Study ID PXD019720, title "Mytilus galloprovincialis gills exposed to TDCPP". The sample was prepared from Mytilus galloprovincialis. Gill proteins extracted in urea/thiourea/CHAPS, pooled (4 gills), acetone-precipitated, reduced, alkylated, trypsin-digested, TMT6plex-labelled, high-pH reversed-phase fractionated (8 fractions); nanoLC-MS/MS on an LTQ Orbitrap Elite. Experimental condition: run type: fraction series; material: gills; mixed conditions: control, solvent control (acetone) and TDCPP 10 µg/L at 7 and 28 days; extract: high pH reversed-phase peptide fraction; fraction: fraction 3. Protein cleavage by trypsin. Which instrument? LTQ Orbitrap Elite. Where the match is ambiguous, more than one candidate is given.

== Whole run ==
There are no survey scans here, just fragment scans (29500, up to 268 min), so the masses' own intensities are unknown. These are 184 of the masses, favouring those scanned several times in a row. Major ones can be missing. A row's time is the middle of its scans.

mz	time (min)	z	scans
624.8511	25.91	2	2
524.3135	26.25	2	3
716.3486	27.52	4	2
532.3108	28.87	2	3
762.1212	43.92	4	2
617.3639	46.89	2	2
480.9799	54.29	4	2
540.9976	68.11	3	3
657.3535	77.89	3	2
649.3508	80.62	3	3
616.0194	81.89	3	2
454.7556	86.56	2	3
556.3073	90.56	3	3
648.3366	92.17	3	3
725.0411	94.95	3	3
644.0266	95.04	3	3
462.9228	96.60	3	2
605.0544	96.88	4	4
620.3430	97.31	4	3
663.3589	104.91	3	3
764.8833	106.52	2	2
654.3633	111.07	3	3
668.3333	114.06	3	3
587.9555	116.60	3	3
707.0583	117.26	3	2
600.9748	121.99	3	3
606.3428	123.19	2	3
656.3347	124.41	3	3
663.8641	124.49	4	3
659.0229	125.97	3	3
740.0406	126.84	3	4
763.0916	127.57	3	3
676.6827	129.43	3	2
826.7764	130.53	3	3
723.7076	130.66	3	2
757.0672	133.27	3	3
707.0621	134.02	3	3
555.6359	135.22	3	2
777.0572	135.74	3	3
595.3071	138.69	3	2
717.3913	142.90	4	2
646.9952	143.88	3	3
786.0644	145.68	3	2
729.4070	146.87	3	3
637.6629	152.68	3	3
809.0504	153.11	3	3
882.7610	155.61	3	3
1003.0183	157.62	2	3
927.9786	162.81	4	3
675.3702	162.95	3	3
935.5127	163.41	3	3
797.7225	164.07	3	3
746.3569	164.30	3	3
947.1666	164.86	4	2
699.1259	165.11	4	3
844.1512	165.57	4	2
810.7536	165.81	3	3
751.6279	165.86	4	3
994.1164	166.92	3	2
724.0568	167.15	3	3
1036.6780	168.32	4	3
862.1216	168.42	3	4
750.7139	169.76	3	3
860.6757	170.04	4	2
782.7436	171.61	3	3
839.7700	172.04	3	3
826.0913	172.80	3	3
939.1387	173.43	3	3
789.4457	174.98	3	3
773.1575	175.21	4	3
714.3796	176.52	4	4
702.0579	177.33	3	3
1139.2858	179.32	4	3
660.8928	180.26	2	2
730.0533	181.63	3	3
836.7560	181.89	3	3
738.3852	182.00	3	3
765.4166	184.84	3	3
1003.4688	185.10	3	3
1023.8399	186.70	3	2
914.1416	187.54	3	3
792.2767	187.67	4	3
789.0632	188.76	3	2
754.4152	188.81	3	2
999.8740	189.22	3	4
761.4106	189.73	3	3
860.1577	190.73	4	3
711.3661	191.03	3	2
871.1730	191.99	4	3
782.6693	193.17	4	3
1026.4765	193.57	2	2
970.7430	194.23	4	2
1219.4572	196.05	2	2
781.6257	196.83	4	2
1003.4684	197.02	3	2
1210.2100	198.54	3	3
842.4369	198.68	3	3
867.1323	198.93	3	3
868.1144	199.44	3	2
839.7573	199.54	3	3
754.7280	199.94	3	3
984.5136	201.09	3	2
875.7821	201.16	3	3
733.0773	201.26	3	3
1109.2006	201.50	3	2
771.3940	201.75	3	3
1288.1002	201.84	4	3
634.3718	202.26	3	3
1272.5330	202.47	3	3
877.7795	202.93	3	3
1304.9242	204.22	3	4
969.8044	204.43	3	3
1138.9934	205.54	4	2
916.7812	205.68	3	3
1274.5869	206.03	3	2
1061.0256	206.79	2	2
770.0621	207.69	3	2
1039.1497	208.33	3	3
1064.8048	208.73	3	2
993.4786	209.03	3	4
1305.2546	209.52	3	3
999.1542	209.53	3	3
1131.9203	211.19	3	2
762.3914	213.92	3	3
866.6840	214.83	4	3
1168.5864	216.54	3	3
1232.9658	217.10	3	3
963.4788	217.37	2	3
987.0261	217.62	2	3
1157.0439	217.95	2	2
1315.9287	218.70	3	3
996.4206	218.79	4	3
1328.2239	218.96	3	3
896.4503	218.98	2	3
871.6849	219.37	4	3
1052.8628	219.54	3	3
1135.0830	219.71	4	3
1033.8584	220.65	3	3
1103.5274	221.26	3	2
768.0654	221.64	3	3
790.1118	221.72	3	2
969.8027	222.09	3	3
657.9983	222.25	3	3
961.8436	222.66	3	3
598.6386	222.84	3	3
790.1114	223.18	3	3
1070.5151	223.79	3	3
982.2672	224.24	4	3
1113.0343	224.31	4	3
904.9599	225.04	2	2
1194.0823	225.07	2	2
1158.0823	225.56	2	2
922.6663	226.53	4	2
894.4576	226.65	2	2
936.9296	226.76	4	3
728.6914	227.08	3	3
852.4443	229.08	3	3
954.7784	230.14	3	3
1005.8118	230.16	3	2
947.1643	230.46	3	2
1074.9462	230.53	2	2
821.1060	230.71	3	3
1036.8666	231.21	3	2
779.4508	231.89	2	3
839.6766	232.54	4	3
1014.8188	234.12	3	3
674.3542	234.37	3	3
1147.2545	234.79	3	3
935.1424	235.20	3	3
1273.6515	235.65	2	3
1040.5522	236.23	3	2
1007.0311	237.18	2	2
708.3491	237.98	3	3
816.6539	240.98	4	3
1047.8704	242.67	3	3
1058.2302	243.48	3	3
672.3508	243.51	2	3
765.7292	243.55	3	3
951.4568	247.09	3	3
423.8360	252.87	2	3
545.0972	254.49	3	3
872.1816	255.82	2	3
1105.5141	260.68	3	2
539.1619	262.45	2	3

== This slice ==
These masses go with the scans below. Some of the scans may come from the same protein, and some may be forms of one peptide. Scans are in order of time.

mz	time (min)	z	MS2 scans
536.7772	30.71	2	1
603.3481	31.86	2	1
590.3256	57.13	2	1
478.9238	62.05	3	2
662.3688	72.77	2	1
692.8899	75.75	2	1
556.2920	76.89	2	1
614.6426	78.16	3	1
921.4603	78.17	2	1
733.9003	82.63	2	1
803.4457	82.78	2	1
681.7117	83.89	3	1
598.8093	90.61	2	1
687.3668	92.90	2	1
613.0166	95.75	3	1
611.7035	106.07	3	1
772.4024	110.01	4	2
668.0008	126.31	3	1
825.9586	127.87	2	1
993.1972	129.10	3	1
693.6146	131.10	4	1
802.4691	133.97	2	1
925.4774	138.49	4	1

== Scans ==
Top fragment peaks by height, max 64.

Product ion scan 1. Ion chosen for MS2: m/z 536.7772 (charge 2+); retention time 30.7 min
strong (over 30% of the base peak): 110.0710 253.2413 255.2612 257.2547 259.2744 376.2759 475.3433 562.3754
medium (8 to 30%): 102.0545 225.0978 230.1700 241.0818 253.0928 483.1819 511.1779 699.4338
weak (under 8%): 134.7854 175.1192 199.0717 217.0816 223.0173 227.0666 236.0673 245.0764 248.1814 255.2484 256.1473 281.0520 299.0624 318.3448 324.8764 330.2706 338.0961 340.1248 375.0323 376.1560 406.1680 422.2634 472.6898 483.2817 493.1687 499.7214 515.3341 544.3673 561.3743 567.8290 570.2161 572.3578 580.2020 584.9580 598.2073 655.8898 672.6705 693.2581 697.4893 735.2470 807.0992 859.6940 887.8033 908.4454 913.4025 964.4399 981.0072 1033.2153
Candidates, best first:
1. (ac)-SEDHSVK(tmt) (60%)
2. something unlisted (40%)
Ion assignments:
- 102.0545: a1
- 110.0710: H immonium
- 217.0816: internal ED-CO
- 225.0978: internal HS
- 227.0666: internal ED-H2O
- 230.1700: tag ion
- 241.0818: b2-H2O
- 245.0764: internal ED
- 253.0928: internal DH
- 340.1248: internal DHS
- 376.2759: y1
- 475.3433: y2
- 483.1819: a4
- 493.1687: b4-H2O
- 511.1779: b4
- 544.3673: y3-H2O
- 562.3754: y3
- 570.2161: a5
- 580.2020: b5-H2O
- 598.2073: b5
- 699.4338: y4

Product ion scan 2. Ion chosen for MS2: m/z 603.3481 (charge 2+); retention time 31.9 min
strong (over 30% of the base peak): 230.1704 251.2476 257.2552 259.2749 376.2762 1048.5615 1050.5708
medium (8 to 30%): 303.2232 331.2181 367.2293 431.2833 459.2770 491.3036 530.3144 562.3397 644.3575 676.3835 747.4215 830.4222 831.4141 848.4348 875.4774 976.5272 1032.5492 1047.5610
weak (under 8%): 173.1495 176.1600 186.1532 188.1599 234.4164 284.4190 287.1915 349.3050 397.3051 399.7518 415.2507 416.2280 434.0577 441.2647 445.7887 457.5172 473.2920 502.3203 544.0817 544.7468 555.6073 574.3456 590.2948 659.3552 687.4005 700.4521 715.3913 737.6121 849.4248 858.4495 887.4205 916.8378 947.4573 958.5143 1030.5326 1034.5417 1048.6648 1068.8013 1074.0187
Candidates, best first:
1. (tmt)-TQANADK(tmt) (99%)
Ion assignments:
- 230.1704: tag ion
- 303.2232: a1
- 331.2181: b1
- 376.2762: y1
- 431.2833: a2
- 441.2647: b2-H2O
- 459.2770: b2
- 473.2920: y2-H2O
- 491.3036: y2
- 502.3203: a3
- 530.3144: b3
- 562.3397: y3
- 644.3575: b4
- 659.3552: y4-NH3
- 676.3835: y4
- 687.4005: a5
- 715.3913: b5
- 747.4215: y5
- 830.4222: b6
- 858.4495: y6-NH3
- 875.4774: y6

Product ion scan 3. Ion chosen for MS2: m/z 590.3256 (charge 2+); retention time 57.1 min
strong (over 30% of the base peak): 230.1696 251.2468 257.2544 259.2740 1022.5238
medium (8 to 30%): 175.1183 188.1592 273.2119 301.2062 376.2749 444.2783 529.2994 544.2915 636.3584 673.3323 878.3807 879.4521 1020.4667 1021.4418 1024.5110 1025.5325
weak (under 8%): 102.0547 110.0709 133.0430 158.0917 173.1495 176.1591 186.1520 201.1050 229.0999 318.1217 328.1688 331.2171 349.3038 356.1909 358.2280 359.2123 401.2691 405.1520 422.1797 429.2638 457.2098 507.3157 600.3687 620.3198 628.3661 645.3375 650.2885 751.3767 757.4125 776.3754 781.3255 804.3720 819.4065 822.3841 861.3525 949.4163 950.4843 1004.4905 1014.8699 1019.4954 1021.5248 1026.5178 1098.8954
Candidates, best first:
1. (tmt)-AGADEMK(tmt) (99%)
Ion assignments:
- 102.0547: E immonium
- 230.1696: tag ion
- 273.2119: a1
- 301.2062: b1
- 358.2280: b2
- 376.2749: y1
- 401.2691: a3
- 429.2638: b3
- 507.3157: y2
- 544.2915: b4
- 636.3584: y3
- 645.3375: a5
- 673.3323: b5
- 751.3767: y4
- 776.3754: a6
- 804.3720: b6
- 879.4521: y6
Likely also present: (tmt)-APMVESC(cam)R (2+), giving y1 175.1183, y3 422.1797, b3 529.2994, b4 628.3661, y5 650.2885, b5 757.4125, y7 878.3807

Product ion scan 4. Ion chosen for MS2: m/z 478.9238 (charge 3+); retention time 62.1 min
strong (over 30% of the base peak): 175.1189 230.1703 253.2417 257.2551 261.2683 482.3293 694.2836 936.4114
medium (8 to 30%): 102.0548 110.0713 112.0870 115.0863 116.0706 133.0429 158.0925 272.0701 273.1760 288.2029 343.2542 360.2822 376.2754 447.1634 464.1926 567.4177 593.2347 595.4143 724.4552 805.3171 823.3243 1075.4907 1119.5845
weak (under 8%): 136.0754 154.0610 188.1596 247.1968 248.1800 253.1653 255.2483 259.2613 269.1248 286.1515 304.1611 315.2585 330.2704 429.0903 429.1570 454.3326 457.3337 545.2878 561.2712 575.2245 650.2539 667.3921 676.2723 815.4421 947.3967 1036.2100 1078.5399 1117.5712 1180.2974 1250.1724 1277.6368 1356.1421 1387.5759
Candidates, best first:
1. (tmt)-LRLETEC(cam)ER (99%)
Ion assignments:
- 102.0548: E immonium
- 112.0870: R-NH3 immonium
- 133.0429: C(cam) immonium
- 158.0925: y1-NH3
- 175.1189: y1
- 230.1703: tag ion
- 286.1515: y2-H2O
- 304.1611: y2
- 315.2585: a1
- 343.2542: b1
- 447.1634: y3-NH3
- 464.1926: y3
- 482.3293: b2-NH3
- 575.2245: y4-H2O
- 593.2347: y4
- 595.4143: b3-NH3
- 676.2723: y5-H2O
- 694.2836: y5
- 724.4552: b4-NH3
- 805.3171: y6-H2O
- 823.3243: y6
- 936.4114: y7
- 1075.4907: y8-NH3

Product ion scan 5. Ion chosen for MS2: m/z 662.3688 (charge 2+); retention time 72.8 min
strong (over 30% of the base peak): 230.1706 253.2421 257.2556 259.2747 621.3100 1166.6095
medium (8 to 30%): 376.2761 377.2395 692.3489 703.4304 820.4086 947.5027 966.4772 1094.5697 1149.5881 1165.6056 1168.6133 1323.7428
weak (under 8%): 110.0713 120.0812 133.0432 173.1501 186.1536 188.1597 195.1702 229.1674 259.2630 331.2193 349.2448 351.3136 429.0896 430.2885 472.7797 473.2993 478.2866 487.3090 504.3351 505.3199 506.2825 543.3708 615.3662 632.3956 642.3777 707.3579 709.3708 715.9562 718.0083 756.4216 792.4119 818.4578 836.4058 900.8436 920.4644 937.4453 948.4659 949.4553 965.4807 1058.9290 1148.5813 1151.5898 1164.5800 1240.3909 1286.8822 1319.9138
Candidates, best first:
1. (tmt)-FEDAQQK(tmt) (99%)
Ion assignments:
- 120.0812: F immonium
- 230.1706: tag ion
- 349.2448: a1
- 376.2761: y1
- 377.2395: b1
- 478.2866: a2
- 487.3090: y2-NH3
- 504.3351: y2
- 506.2825: b2
- 615.3662: y3-NH3
- 621.3100: b3
- 632.3956: y3
- 692.3489: b4
- 703.4304: y4
- 792.4119: a5
- 818.4578: y5
- 820.4086: b5
- 920.4644: a6
- 947.5027: y6
- 948.4659: b6
- 1323.7428: precursor

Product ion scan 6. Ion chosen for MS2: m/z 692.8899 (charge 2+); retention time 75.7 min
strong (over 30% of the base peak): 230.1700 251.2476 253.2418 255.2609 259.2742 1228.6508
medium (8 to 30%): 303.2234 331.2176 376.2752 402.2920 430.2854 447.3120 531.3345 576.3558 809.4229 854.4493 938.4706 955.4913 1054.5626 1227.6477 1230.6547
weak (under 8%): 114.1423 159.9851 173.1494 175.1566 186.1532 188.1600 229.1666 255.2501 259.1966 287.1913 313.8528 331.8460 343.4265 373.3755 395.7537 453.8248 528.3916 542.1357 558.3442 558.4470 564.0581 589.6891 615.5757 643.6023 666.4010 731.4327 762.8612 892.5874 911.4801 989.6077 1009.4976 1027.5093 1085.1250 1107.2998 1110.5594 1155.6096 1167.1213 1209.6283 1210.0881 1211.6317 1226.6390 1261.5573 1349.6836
Candidates, best first:
1. (tmt)-TVTYDEAK(tmt) (99%)
Ion assignments:
- 230.1700: tag ion
- 303.2234: a1
- 331.2176: b1
- 376.2752: y1
- 402.2920: a2
- 430.2854: b2
- 447.3120: y2
- 531.3345: b3
- 558.3442: y3-H2O
- 576.3558: y3
- 809.4229: b5
- 854.4493: y5
- 938.4706: b6
- 955.4913: y6
- 1009.4976: b7
- 1054.5626: y7

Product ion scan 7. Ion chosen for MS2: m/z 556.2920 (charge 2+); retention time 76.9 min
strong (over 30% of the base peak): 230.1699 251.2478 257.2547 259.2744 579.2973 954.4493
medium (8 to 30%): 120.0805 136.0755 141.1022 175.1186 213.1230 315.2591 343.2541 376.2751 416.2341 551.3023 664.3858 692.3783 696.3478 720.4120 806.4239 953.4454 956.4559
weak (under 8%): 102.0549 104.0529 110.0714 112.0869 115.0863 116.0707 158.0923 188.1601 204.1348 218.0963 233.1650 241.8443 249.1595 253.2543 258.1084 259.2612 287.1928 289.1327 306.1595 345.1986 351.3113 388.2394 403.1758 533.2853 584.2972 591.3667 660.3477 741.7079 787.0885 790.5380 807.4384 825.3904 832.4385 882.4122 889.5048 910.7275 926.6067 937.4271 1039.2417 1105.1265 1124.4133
Candidates, best first:
1. (tmt)-GEYINMR (99%)
Ion assignments:
- 102.0549: E immonium
- 104.0529: M immonium
- 112.0869: R-NH3 immonium
- 136.0755: Y immonium
- 158.0923: y1-NH3
- 175.1186: y1
- 230.1699: tag ion
- 287.1928: b1
- 289.1327: y2-NH3
- 306.1595: y2
- 388.2394: a2
- 403.1758: y3-NH3
- 416.2341: b2
- 533.2853: y4
- 551.3023: a3
- 579.2973: b3
- 664.3858: a4
- 692.3783: b4
- 696.3478: y5
- 806.4239: b5
- 825.3904: y6

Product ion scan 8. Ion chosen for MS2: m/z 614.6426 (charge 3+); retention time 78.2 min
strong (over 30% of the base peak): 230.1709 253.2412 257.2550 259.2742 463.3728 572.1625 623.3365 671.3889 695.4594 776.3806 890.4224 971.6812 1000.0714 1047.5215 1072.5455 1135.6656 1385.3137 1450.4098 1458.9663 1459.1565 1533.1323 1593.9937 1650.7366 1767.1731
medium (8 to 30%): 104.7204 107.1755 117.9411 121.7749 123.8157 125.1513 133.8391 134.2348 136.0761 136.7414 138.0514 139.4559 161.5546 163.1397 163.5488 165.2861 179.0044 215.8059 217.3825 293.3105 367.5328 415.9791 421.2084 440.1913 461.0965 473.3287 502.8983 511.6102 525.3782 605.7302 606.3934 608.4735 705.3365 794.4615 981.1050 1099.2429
Candidates, best first:
1. (tmt)-VDC(cam)TANTEVC(cam)SK(tmt) (90%)
Ion assignments:
- 230.1709: tag ion
- 623.3365: y3
- 705.3365: b4
- 776.3806: b5
- 890.4224: b6

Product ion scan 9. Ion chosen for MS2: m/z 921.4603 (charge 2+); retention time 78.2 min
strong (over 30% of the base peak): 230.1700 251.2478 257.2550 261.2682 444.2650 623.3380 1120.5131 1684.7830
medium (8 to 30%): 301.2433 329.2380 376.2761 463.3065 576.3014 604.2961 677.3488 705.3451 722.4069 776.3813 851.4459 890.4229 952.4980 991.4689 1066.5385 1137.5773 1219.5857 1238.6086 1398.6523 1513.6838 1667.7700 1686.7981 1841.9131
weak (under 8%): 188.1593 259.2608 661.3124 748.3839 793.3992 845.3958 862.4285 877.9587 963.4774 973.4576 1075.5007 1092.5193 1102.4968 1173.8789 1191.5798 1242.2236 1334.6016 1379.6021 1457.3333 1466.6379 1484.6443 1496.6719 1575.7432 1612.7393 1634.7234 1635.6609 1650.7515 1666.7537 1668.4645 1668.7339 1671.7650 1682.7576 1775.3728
Same neutral mass as scan 8, at another charge and at about the same time. Shared peaks include that scan's b4, b5, b6 and y3.
Candidates, best first:
1. (tmt)-VDC(cam)TANTEVC(cam)SK(tmt) (99%)
Ion assignments:
- 230.1700: tag ion
- 301.2433: a1
- 329.2380: b1
- 376.2761: y1
- 444.2650: b2
- 463.3065: y2
- 576.3014: a3
- 604.2961: b3
- 623.3380: y3
- 677.3488: a4
- 705.3451: b4
- 722.4069: y4
- 748.3839: a5
- 776.3813: b5
- 851.4459: y5
- 862.4285: a6
- 890.4229: b6
- 952.4980: y6
- 963.4774: a7
- 973.4576: b7-H2O
- 991.4689: b7
- 1066.5385: y7
- 1092.5193: a8
- 1102.4968: b8-H2O
- 1120.5131: b8
- 1137.5773: y8
- 1191.5798: a9
- 1219.5857: b9
- 1379.6021: b10
- 1398.6523: y10
- 1466.6379: b11
- 1513.6838: y11
- 1841.9131: precursor

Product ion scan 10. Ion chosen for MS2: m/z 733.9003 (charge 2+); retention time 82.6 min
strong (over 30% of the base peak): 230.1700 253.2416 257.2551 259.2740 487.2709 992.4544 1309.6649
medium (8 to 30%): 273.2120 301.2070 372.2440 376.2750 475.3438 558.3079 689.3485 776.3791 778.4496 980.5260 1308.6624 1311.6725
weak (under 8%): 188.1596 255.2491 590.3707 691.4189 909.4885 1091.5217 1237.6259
Candidates, best first:
1. (tmt)-AADAMSTDVK(tmt) (99%)
Ion assignments:
- 230.1700: tag ion
- 273.2120: a1
- 301.2070: b1
- 372.2440: b2
- 376.2750: y1
- 475.3438: y2
- 487.2709: b3
- 558.3079: b4
- 590.3707: y3
- 689.3485: b5
- 691.4189: y4
- 776.3791: b6
- 778.4496: y5
- 909.4885: y6
- 980.5260: y7
- 992.4544: b8
- 1091.5217: b9

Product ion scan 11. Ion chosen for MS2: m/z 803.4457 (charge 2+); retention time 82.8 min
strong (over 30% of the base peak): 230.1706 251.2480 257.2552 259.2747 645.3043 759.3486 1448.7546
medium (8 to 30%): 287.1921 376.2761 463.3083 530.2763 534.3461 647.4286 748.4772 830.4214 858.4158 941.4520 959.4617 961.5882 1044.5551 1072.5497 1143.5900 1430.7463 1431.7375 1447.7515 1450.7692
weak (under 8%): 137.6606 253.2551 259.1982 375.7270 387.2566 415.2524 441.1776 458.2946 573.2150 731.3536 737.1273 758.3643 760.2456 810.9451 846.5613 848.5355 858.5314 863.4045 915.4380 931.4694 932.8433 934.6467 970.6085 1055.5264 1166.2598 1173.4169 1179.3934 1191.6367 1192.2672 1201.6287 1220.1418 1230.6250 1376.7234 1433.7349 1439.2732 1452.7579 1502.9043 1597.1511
Candidates, best first:
1. (tmt)-GQDDNVTLASK(tmt) (99%)
Ion assignments:
- 230.1706: tag ion
- 259.1982: a1
- 287.1921: b1
- 376.2761: y1
- 387.2566: a2
- 415.2524: b2
- 463.3083: y2
- 530.2763: b3
- 534.3461: y3
- 645.3043: b4
- 647.4286: y4
- 731.3536: a5
- 748.4772: y5
- 759.3486: b5
- 830.4214: a6
- 858.4158: b6
- 931.4694: a7
- 941.4520: b7-H2O
- 959.4617: b7
- 961.5882: y7
- 1044.5551: a8
- 1055.5264: b8-NH3
- 1072.5497: b8
- 1143.5900: b9
- 1191.6367: y9
- 1230.6250: b10

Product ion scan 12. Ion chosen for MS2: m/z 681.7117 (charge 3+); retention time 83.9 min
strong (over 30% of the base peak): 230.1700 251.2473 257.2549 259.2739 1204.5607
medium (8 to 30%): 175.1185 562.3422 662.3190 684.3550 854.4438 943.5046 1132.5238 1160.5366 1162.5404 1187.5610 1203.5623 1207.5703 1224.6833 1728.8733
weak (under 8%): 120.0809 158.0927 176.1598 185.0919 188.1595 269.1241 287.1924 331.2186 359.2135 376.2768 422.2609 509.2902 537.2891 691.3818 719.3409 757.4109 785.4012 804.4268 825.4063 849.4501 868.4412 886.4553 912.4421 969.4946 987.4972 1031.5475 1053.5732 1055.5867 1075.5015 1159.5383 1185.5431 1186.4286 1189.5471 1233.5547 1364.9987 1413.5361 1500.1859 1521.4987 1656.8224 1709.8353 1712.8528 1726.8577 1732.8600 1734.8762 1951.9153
Candidates, best first:
1. (tmt)-ESTDGLK(tmt)YEGEK(tmt) (90%)
Ion assignments:
- 230.1700: tag ion
- 331.2186: a1
- 359.2135: b1
- 376.2768: y1
- 562.3422: y3
- 662.3190: b4
- 691.3818: y4
- 719.3409: b5
- 854.4438: y5
Likely also present: (tmt)-GYSFTTTAER (2+), giving y1 175.1185, b3 537.2891, b4 684.3550, b5 785.4012, y7 825.4063, b6 886.4553, y8 912.4421, b7 987.4972, y9 1075.5015

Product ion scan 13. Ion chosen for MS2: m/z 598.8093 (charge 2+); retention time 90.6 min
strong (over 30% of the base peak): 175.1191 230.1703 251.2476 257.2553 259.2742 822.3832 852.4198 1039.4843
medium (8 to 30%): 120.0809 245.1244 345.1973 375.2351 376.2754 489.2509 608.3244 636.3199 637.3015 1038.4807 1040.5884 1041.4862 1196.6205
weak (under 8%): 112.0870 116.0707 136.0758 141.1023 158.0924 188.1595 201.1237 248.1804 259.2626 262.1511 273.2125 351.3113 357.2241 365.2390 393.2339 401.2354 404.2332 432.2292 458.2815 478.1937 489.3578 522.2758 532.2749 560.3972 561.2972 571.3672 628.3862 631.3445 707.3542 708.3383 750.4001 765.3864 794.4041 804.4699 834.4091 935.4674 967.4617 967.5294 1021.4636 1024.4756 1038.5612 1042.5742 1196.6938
Candidates, best first:
1. (tmt)-DSGFADLSR (99%)
Ion assignments:
- 112.0870: R-NH3 immonium
- 120.0809: F immonium
- 158.0924: y1-NH3
- 175.1191: y1
- 230.1703: tag ion
- 245.1244: y2-NH3
- 262.1511: y2
- 345.1973: b1
- 357.2241: y3-H2O
- 375.2351: y3
- 404.2332: a2
- 432.2292: b2
- 489.2509: b3
- 561.2972: y5
- 608.3244: a4
- 636.3199: b4
- 707.3542: b5
- 765.3864: y7
- 822.3832: b6
- 834.4091: y8-H2O
- 852.4198: y8
- 935.4674: b7

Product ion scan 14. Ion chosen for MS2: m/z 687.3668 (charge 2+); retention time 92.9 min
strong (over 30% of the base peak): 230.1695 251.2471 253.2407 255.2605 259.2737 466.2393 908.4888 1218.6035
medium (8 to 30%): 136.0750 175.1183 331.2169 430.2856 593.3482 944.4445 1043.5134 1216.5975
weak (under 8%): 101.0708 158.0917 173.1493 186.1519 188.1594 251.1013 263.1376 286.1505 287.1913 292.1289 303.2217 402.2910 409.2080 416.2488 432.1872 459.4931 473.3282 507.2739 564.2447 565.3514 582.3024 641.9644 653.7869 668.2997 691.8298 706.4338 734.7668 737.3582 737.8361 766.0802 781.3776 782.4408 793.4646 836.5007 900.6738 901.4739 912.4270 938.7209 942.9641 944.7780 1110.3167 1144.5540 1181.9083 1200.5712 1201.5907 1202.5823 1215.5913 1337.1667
Candidates, best first:
1. (tmt)-TVYISDYQR (99%)
Ion assignments:
- 101.0708: Q immonium
- 136.0750: Y immonium
- 158.0917: y1-NH3
- 175.1183: y1
- 230.1695: tag ion
- 286.1505: y2-NH3
- 303.2217: a1
- 331.2169: b1
- 402.2910: a2
- 430.2856: b2
- 466.2393: y3
- 564.2447: y4-NH3
- 565.3514: a3
- 593.3482: b3
- 668.2997: y5
- 706.4338: b4
- 781.3776: y6
- 793.4646: b5
- 908.4888: b6
- 944.4445: y7
- 1043.5134: y8

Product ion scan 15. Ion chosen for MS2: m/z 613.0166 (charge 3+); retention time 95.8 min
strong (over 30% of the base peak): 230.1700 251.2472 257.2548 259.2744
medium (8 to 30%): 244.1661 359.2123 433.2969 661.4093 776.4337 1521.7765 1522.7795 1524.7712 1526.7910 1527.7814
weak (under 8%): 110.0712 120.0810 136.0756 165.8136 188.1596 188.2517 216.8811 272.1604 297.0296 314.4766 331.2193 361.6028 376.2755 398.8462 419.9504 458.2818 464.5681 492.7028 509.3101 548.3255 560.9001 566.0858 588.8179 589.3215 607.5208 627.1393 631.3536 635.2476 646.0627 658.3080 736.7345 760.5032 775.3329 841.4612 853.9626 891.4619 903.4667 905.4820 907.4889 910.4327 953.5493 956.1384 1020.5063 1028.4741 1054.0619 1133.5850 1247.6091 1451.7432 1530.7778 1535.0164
Candidates, best first:
1. (tmt)-EVMK(tmt)DDLDGK(tmt) (90%)
Ion assignments:
- 230.1700: tag ion
- 331.2193: a1
- 359.2123: b1
- 376.2755: y1
- 433.2969: y2
- 458.2818: b2
- 548.3255: y3
- 588.8179: b6++
- 589.3215: b3
- 661.4093: y4
- 776.4337: y5
- 891.4619: y6

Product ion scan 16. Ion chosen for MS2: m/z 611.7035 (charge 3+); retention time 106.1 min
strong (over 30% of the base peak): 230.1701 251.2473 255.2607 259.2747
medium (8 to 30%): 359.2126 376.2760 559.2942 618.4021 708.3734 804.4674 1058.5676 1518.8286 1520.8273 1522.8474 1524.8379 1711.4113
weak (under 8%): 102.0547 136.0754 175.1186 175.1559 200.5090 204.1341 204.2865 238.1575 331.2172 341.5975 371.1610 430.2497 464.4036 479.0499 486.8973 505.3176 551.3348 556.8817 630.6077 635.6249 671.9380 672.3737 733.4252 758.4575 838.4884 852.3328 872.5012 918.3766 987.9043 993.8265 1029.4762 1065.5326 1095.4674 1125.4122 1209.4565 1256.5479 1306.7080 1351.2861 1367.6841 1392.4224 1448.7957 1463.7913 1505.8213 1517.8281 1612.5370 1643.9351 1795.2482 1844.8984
Candidates, best first:
1. (tmt)-EAELK(tmt)ADIEK(tmt) (90%)
Ion assignments:
- 102.0547: E immonium
- 230.1701: tag ion
- 331.2172: a1
- 359.2126: b1
- 376.2760: y1
- 430.2497: b2
- 505.3176: y2
- 559.2942: b3
- 618.4021: y3
- 672.3737: b4
- 733.4252: y4
- 804.4674: y5

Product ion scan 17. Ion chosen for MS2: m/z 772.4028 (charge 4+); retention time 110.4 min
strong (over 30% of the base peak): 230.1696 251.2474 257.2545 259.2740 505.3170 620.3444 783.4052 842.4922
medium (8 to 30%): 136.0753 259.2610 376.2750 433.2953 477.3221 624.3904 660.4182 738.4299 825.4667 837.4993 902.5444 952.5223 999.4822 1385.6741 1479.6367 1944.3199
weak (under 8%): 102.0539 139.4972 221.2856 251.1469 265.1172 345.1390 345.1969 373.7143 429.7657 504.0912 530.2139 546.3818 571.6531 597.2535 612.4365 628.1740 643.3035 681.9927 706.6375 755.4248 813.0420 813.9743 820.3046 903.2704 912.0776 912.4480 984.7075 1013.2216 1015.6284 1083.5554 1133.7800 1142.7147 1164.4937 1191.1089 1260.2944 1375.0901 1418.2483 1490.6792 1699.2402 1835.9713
Candidates, best first:
1. (tmt)-LIRDDPNK(tmt)ADAAGEYSEYDEK(tmt) (90%)
Ion assignments:
- 102.0539: E immonium
- 136.0753: Y immonium
- 230.1696: tag ion
- 376.2750: y1
- 505.3170: y2
- 612.4365: b3
- 620.3444: y3
- 755.4248: internal PNK(tmt)AD
- 783.4052: y4
- 825.4667: b5-NH3
- 842.4922: b5
- 912.4480: y5
- 999.4822: y6
- 1490.6792: y11
Likely also present: (tmt)-DMREQC(cam)DTVDVNFTK(tmt) (3+), giving y2 477.3221, y3 624.3904, y4 738.4299, y5 837.4993, y6 952.5223, b7 1164.4937, b10 1479.6367

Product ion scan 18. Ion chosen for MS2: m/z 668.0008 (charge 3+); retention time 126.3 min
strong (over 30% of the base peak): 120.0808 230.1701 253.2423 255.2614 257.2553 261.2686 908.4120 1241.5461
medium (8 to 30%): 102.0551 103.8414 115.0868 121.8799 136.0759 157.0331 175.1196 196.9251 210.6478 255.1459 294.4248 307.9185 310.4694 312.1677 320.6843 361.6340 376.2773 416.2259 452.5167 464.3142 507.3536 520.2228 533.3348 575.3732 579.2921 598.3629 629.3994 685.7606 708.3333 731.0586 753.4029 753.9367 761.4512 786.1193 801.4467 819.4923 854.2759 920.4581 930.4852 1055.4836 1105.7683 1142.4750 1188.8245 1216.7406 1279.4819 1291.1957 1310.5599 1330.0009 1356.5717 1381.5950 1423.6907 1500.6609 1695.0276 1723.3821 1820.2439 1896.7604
Candidates, best first:
1. (tmt)-IFRN(deam)GEFAEEYSGPR (99%)
Ion assignments:
- 102.0551: E immonium
- 120.0808: F immonium
- 136.0759: Y immonium
- 175.1196: y1
- 230.1701: tag ion
- 255.1459: y2-NH3
- 312.1677: y3-NH3
- 416.2259: y4
- 579.2921: y5
- 629.3994: b3-NH3
- 708.3333: y6
- 761.4512: b4
- 801.4467: b5-NH3
- 908.4120: y8
- 930.4852: b6-NH3
- 1055.4836: y9
- 1241.5461: y11
- 1356.5717: y12

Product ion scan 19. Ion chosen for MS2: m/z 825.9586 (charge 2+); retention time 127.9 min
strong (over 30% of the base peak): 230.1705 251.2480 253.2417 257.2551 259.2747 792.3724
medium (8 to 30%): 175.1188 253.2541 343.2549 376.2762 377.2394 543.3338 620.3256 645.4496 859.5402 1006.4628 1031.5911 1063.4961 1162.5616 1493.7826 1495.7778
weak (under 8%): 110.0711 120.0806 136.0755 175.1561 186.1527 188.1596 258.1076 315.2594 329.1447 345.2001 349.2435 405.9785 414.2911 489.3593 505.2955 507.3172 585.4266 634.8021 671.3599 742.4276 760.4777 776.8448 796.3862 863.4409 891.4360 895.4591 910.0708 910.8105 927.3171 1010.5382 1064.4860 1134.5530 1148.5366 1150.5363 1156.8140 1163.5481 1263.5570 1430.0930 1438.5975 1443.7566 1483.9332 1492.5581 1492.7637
Candidates, best first:
1. (tmt)-FQDGDVDGVIK(tmt) (99%)
Ion assignments:
- 120.0806: F immonium
- 230.1705: tag ion
- 349.2435: a1
- 376.2762: y1
- 377.2394: b1
- 489.3593: y2
- 505.2955: b2
- 620.3256: b3
- 645.4496: y4
- 760.4777: y5
- 792.3724: b5
- 859.5402: y6
- 863.4409: a6
- 891.4360: b6
- 1006.4628: b7
- 1031.5911: y8
- 1063.4961: b8
- 1162.5616: b9

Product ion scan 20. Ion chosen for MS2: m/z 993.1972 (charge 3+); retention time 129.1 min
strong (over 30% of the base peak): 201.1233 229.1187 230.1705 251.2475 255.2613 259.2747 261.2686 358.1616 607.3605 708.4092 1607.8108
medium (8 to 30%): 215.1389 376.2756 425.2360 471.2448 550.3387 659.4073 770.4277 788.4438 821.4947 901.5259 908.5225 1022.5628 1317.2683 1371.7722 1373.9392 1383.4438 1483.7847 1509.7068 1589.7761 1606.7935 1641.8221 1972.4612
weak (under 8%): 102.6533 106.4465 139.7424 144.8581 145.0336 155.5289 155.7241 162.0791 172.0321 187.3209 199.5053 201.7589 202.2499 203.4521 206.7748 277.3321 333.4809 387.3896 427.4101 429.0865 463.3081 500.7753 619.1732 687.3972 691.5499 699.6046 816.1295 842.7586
Candidates, best first:
1. DLEIITTNNK(tmt)PGEEATNSLTGSSK(tmt) (99%)
Ion assignments:
- 201.1233: a2
- 215.1389: internal IT
- 229.1187: b2
- 230.1705: tag ion
- 358.1616: b3
- 376.2756: y1
- 463.3081: y2
- 471.2448: b4
- 550.3387: y3
- 607.3605: y4
- 687.3972: internal TNNK(tmt)
- 708.4092: y5
- 821.4947: y6
- 908.5225: y7
- 1022.5628: y8
- 1371.7722: b10
- 1589.7761: y14-NH3
- 1606.7935: y14

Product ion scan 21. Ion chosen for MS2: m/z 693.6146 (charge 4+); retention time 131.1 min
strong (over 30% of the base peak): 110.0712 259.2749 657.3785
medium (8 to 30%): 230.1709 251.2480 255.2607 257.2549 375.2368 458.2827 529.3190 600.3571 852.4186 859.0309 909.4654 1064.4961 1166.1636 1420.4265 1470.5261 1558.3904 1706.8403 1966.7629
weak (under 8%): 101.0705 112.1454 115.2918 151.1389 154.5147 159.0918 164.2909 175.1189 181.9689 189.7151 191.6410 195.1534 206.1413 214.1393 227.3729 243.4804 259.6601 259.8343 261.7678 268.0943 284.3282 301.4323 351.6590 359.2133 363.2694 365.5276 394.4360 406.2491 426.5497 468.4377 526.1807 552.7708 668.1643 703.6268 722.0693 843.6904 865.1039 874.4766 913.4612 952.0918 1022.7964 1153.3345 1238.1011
Compared with scan 13, the neutral mass is about 1574.83 Da heavier. Shared peaks include scan 13's y1, y3 and y8.
Candidates, best first:
1. (tmt)-EVAAGHDPAQELK(tmt)DSGFADLSR (90%)
Ion assignments:
- 101.0705: Q immonium
- 110.0712: H immonium
- 175.1189: y1
- 230.1709: tag ion
- 359.2133: b1
- 375.2368: y3
- 458.2827: b2
- 529.3190: b3
- 600.3571: b4
- 657.3785: b5
- 852.4186: y8
- 909.4654: b7

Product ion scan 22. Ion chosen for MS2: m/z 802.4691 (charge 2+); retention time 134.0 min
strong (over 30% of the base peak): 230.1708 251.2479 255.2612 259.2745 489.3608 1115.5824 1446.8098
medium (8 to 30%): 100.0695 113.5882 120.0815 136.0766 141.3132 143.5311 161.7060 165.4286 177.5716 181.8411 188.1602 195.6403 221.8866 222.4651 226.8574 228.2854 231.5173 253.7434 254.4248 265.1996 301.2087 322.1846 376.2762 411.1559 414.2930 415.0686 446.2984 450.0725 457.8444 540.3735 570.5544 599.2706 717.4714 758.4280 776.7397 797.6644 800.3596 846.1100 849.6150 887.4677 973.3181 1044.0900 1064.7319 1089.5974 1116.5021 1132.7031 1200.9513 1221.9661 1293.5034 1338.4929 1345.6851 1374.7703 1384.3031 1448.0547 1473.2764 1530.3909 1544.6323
Candidates, best first:
1. (tmt)-ALTAGDELDLK(tmt) (99%)
Ion assignments:
- 230.1708: tag ion
- 301.2087: b1
- 376.2762: y1
- 414.2930: b2
- 489.3608: y2
- 717.4714: y4
- 758.4280: b6
- 887.4677: b7
- 1089.5974: y8
- 1115.5824: b9

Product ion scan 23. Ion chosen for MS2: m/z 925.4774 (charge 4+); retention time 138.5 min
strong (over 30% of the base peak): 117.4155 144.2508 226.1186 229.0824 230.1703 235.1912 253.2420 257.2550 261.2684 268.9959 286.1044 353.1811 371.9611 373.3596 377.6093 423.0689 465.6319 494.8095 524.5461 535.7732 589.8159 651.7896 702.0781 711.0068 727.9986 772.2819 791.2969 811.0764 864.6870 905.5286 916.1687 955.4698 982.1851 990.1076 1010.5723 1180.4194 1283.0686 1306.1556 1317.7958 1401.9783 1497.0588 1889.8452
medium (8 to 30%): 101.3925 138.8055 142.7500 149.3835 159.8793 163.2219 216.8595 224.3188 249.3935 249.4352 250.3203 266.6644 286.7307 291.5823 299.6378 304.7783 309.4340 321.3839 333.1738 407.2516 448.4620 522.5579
Candidates, best first:
1. (ac)-ADGINPQSNFVDEHLDDDK(tmt)PPGGK(tmt)EFK(tmt) (60%)
2. something unlisted (40%)
Ion assignments:
- 229.0824: b2
- 230.1703: tag ion
- 286.1044: b3
- 1010.5723: y12++
- 1317.7958: y8

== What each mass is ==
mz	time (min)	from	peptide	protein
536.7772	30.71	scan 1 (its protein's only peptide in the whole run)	(ac)-SEDHSVK(tmt) (uncertain)	Uncharacterized protein (A0A8B6GXI4), if the peptide is right (rests on one peptide)
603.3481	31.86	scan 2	(tmt)-TQANADK(tmt)	Protein disulfide-isomerase (A0A8B6G1S8)
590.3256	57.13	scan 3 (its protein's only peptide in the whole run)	(tmt)-AGADEMK(tmt)	UspA domain-containing protein (A0A8B6H6V5) (rests on one peptide)
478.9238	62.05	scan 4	(tmt)-LRLETEC(cam)ER	Heat shock 70kDa protein 4 (A0A8B6HQH7)
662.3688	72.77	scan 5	(tmt)-FEDAQQK(tmt)	Protein disulfide-isomerase (A0A8B6G1S8)
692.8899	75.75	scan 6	(tmt)-TVTYDEAK(tmt)	KY-like immunoglobulin-like domain-containing protein (A0A8B6E6F7)
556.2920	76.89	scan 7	(tmt)-GEYINMR	protein-lysine 6-oxidase (A0A8B6BYT0)
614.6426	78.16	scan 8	(tmt)-VDC(cam)TANTEVC(cam)SK(tmt)	Protein disulfide-isomerase (A0A8B6G1S8)
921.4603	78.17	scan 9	(tmt)-VDC(cam)TANTEVC(cam)SK(tmt)	Protein disulfide-isomerase (A0A8B6G1S8)
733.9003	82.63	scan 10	(tmt)-AADAMSTDVK(tmt)	Protein disulfide-isomerase (A0A8B6G1S8)
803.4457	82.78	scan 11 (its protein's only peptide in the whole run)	(tmt)-GQDDNVTLASK(tmt)	18 kDa Sin3-associated polypeptide (A0A8B6EMH5) (rests on one peptide)
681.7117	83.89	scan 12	(tmt)-ESTDGLK(tmt)YEGEK(tmt)	Protein disulfide-isomerase (A0A8B6G1S8)
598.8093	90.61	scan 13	(tmt)-DSGFADLSR	Ig-like domain-containing protein (A0A8B6GLX4)
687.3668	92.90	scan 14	(tmt)-TVYISDYQR	B box-type domain-containing protein (A0A8B6GPE8)
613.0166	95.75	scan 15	(tmt)-EVMK(tmt)DDLDGK(tmt)	HSac2 domain-containing protein (A0A8B6HL43)
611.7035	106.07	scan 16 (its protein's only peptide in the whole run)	(tmt)-EAELK(tmt)ADIEK(tmt)	Uncharacterized protein (A0A8B6C705) (rests on one peptide)
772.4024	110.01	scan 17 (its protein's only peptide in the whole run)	(tmt)-LIRDDPNK(tmt)ADAAGEYSEYDEK(tmt)	Caspase-3 (A0A8B6H6P4) (rests on one peptide)
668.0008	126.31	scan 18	(tmt)-IFRN(deam)GEFAEEYSGPR	Protein disulfide-isomerase (A0A8B6G1S8)
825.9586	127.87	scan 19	(tmt)-FQDGDVDGVIK(tmt)	Formyltetrahydrofolate dehydrogenase (A0A8B6EE15)
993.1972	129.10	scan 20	DLEIITTNNK(tmt)PGEEATNSLTGSSK(tmt)	Uncharacterized protein (A0A8B6DR16)
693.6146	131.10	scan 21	(tmt)-EVAAGHDPAQELK(tmt)DSGFADLSR	Ig-like domain-containing protein (A0A8B6GLX4)
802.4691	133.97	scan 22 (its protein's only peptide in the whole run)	(tmt)-ALTAGDELDLK(tmt)	DH domain-containing protein (A0A8B6DTK3) (rests on one peptide)
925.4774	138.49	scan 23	(ac)-ADGINPQSNFVDEHLDDDK(tmt)PPGGK(tmt)EFK(tmt) (uncertain)	HSac2 domain-containing protein (A0A8B6HL43), if the peptide is right

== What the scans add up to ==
- Scans 2, 5, 8, 9, 10, 12 and 18: 6 peptides of Protein disulfide-isomerase (MGAL_10B041861, A0A8B6G1S8). These scans cover residues 75-86, 97-111, 166-175, 206-212, 238-244 and 469-480 of its 492 residues.
- Scans 13 and 21: 2 peptides of Ig-like domain-containing protein (MGAL_10B015536, A0A8B6GLX4). These scans cover residues 499-520 of its 588 residues.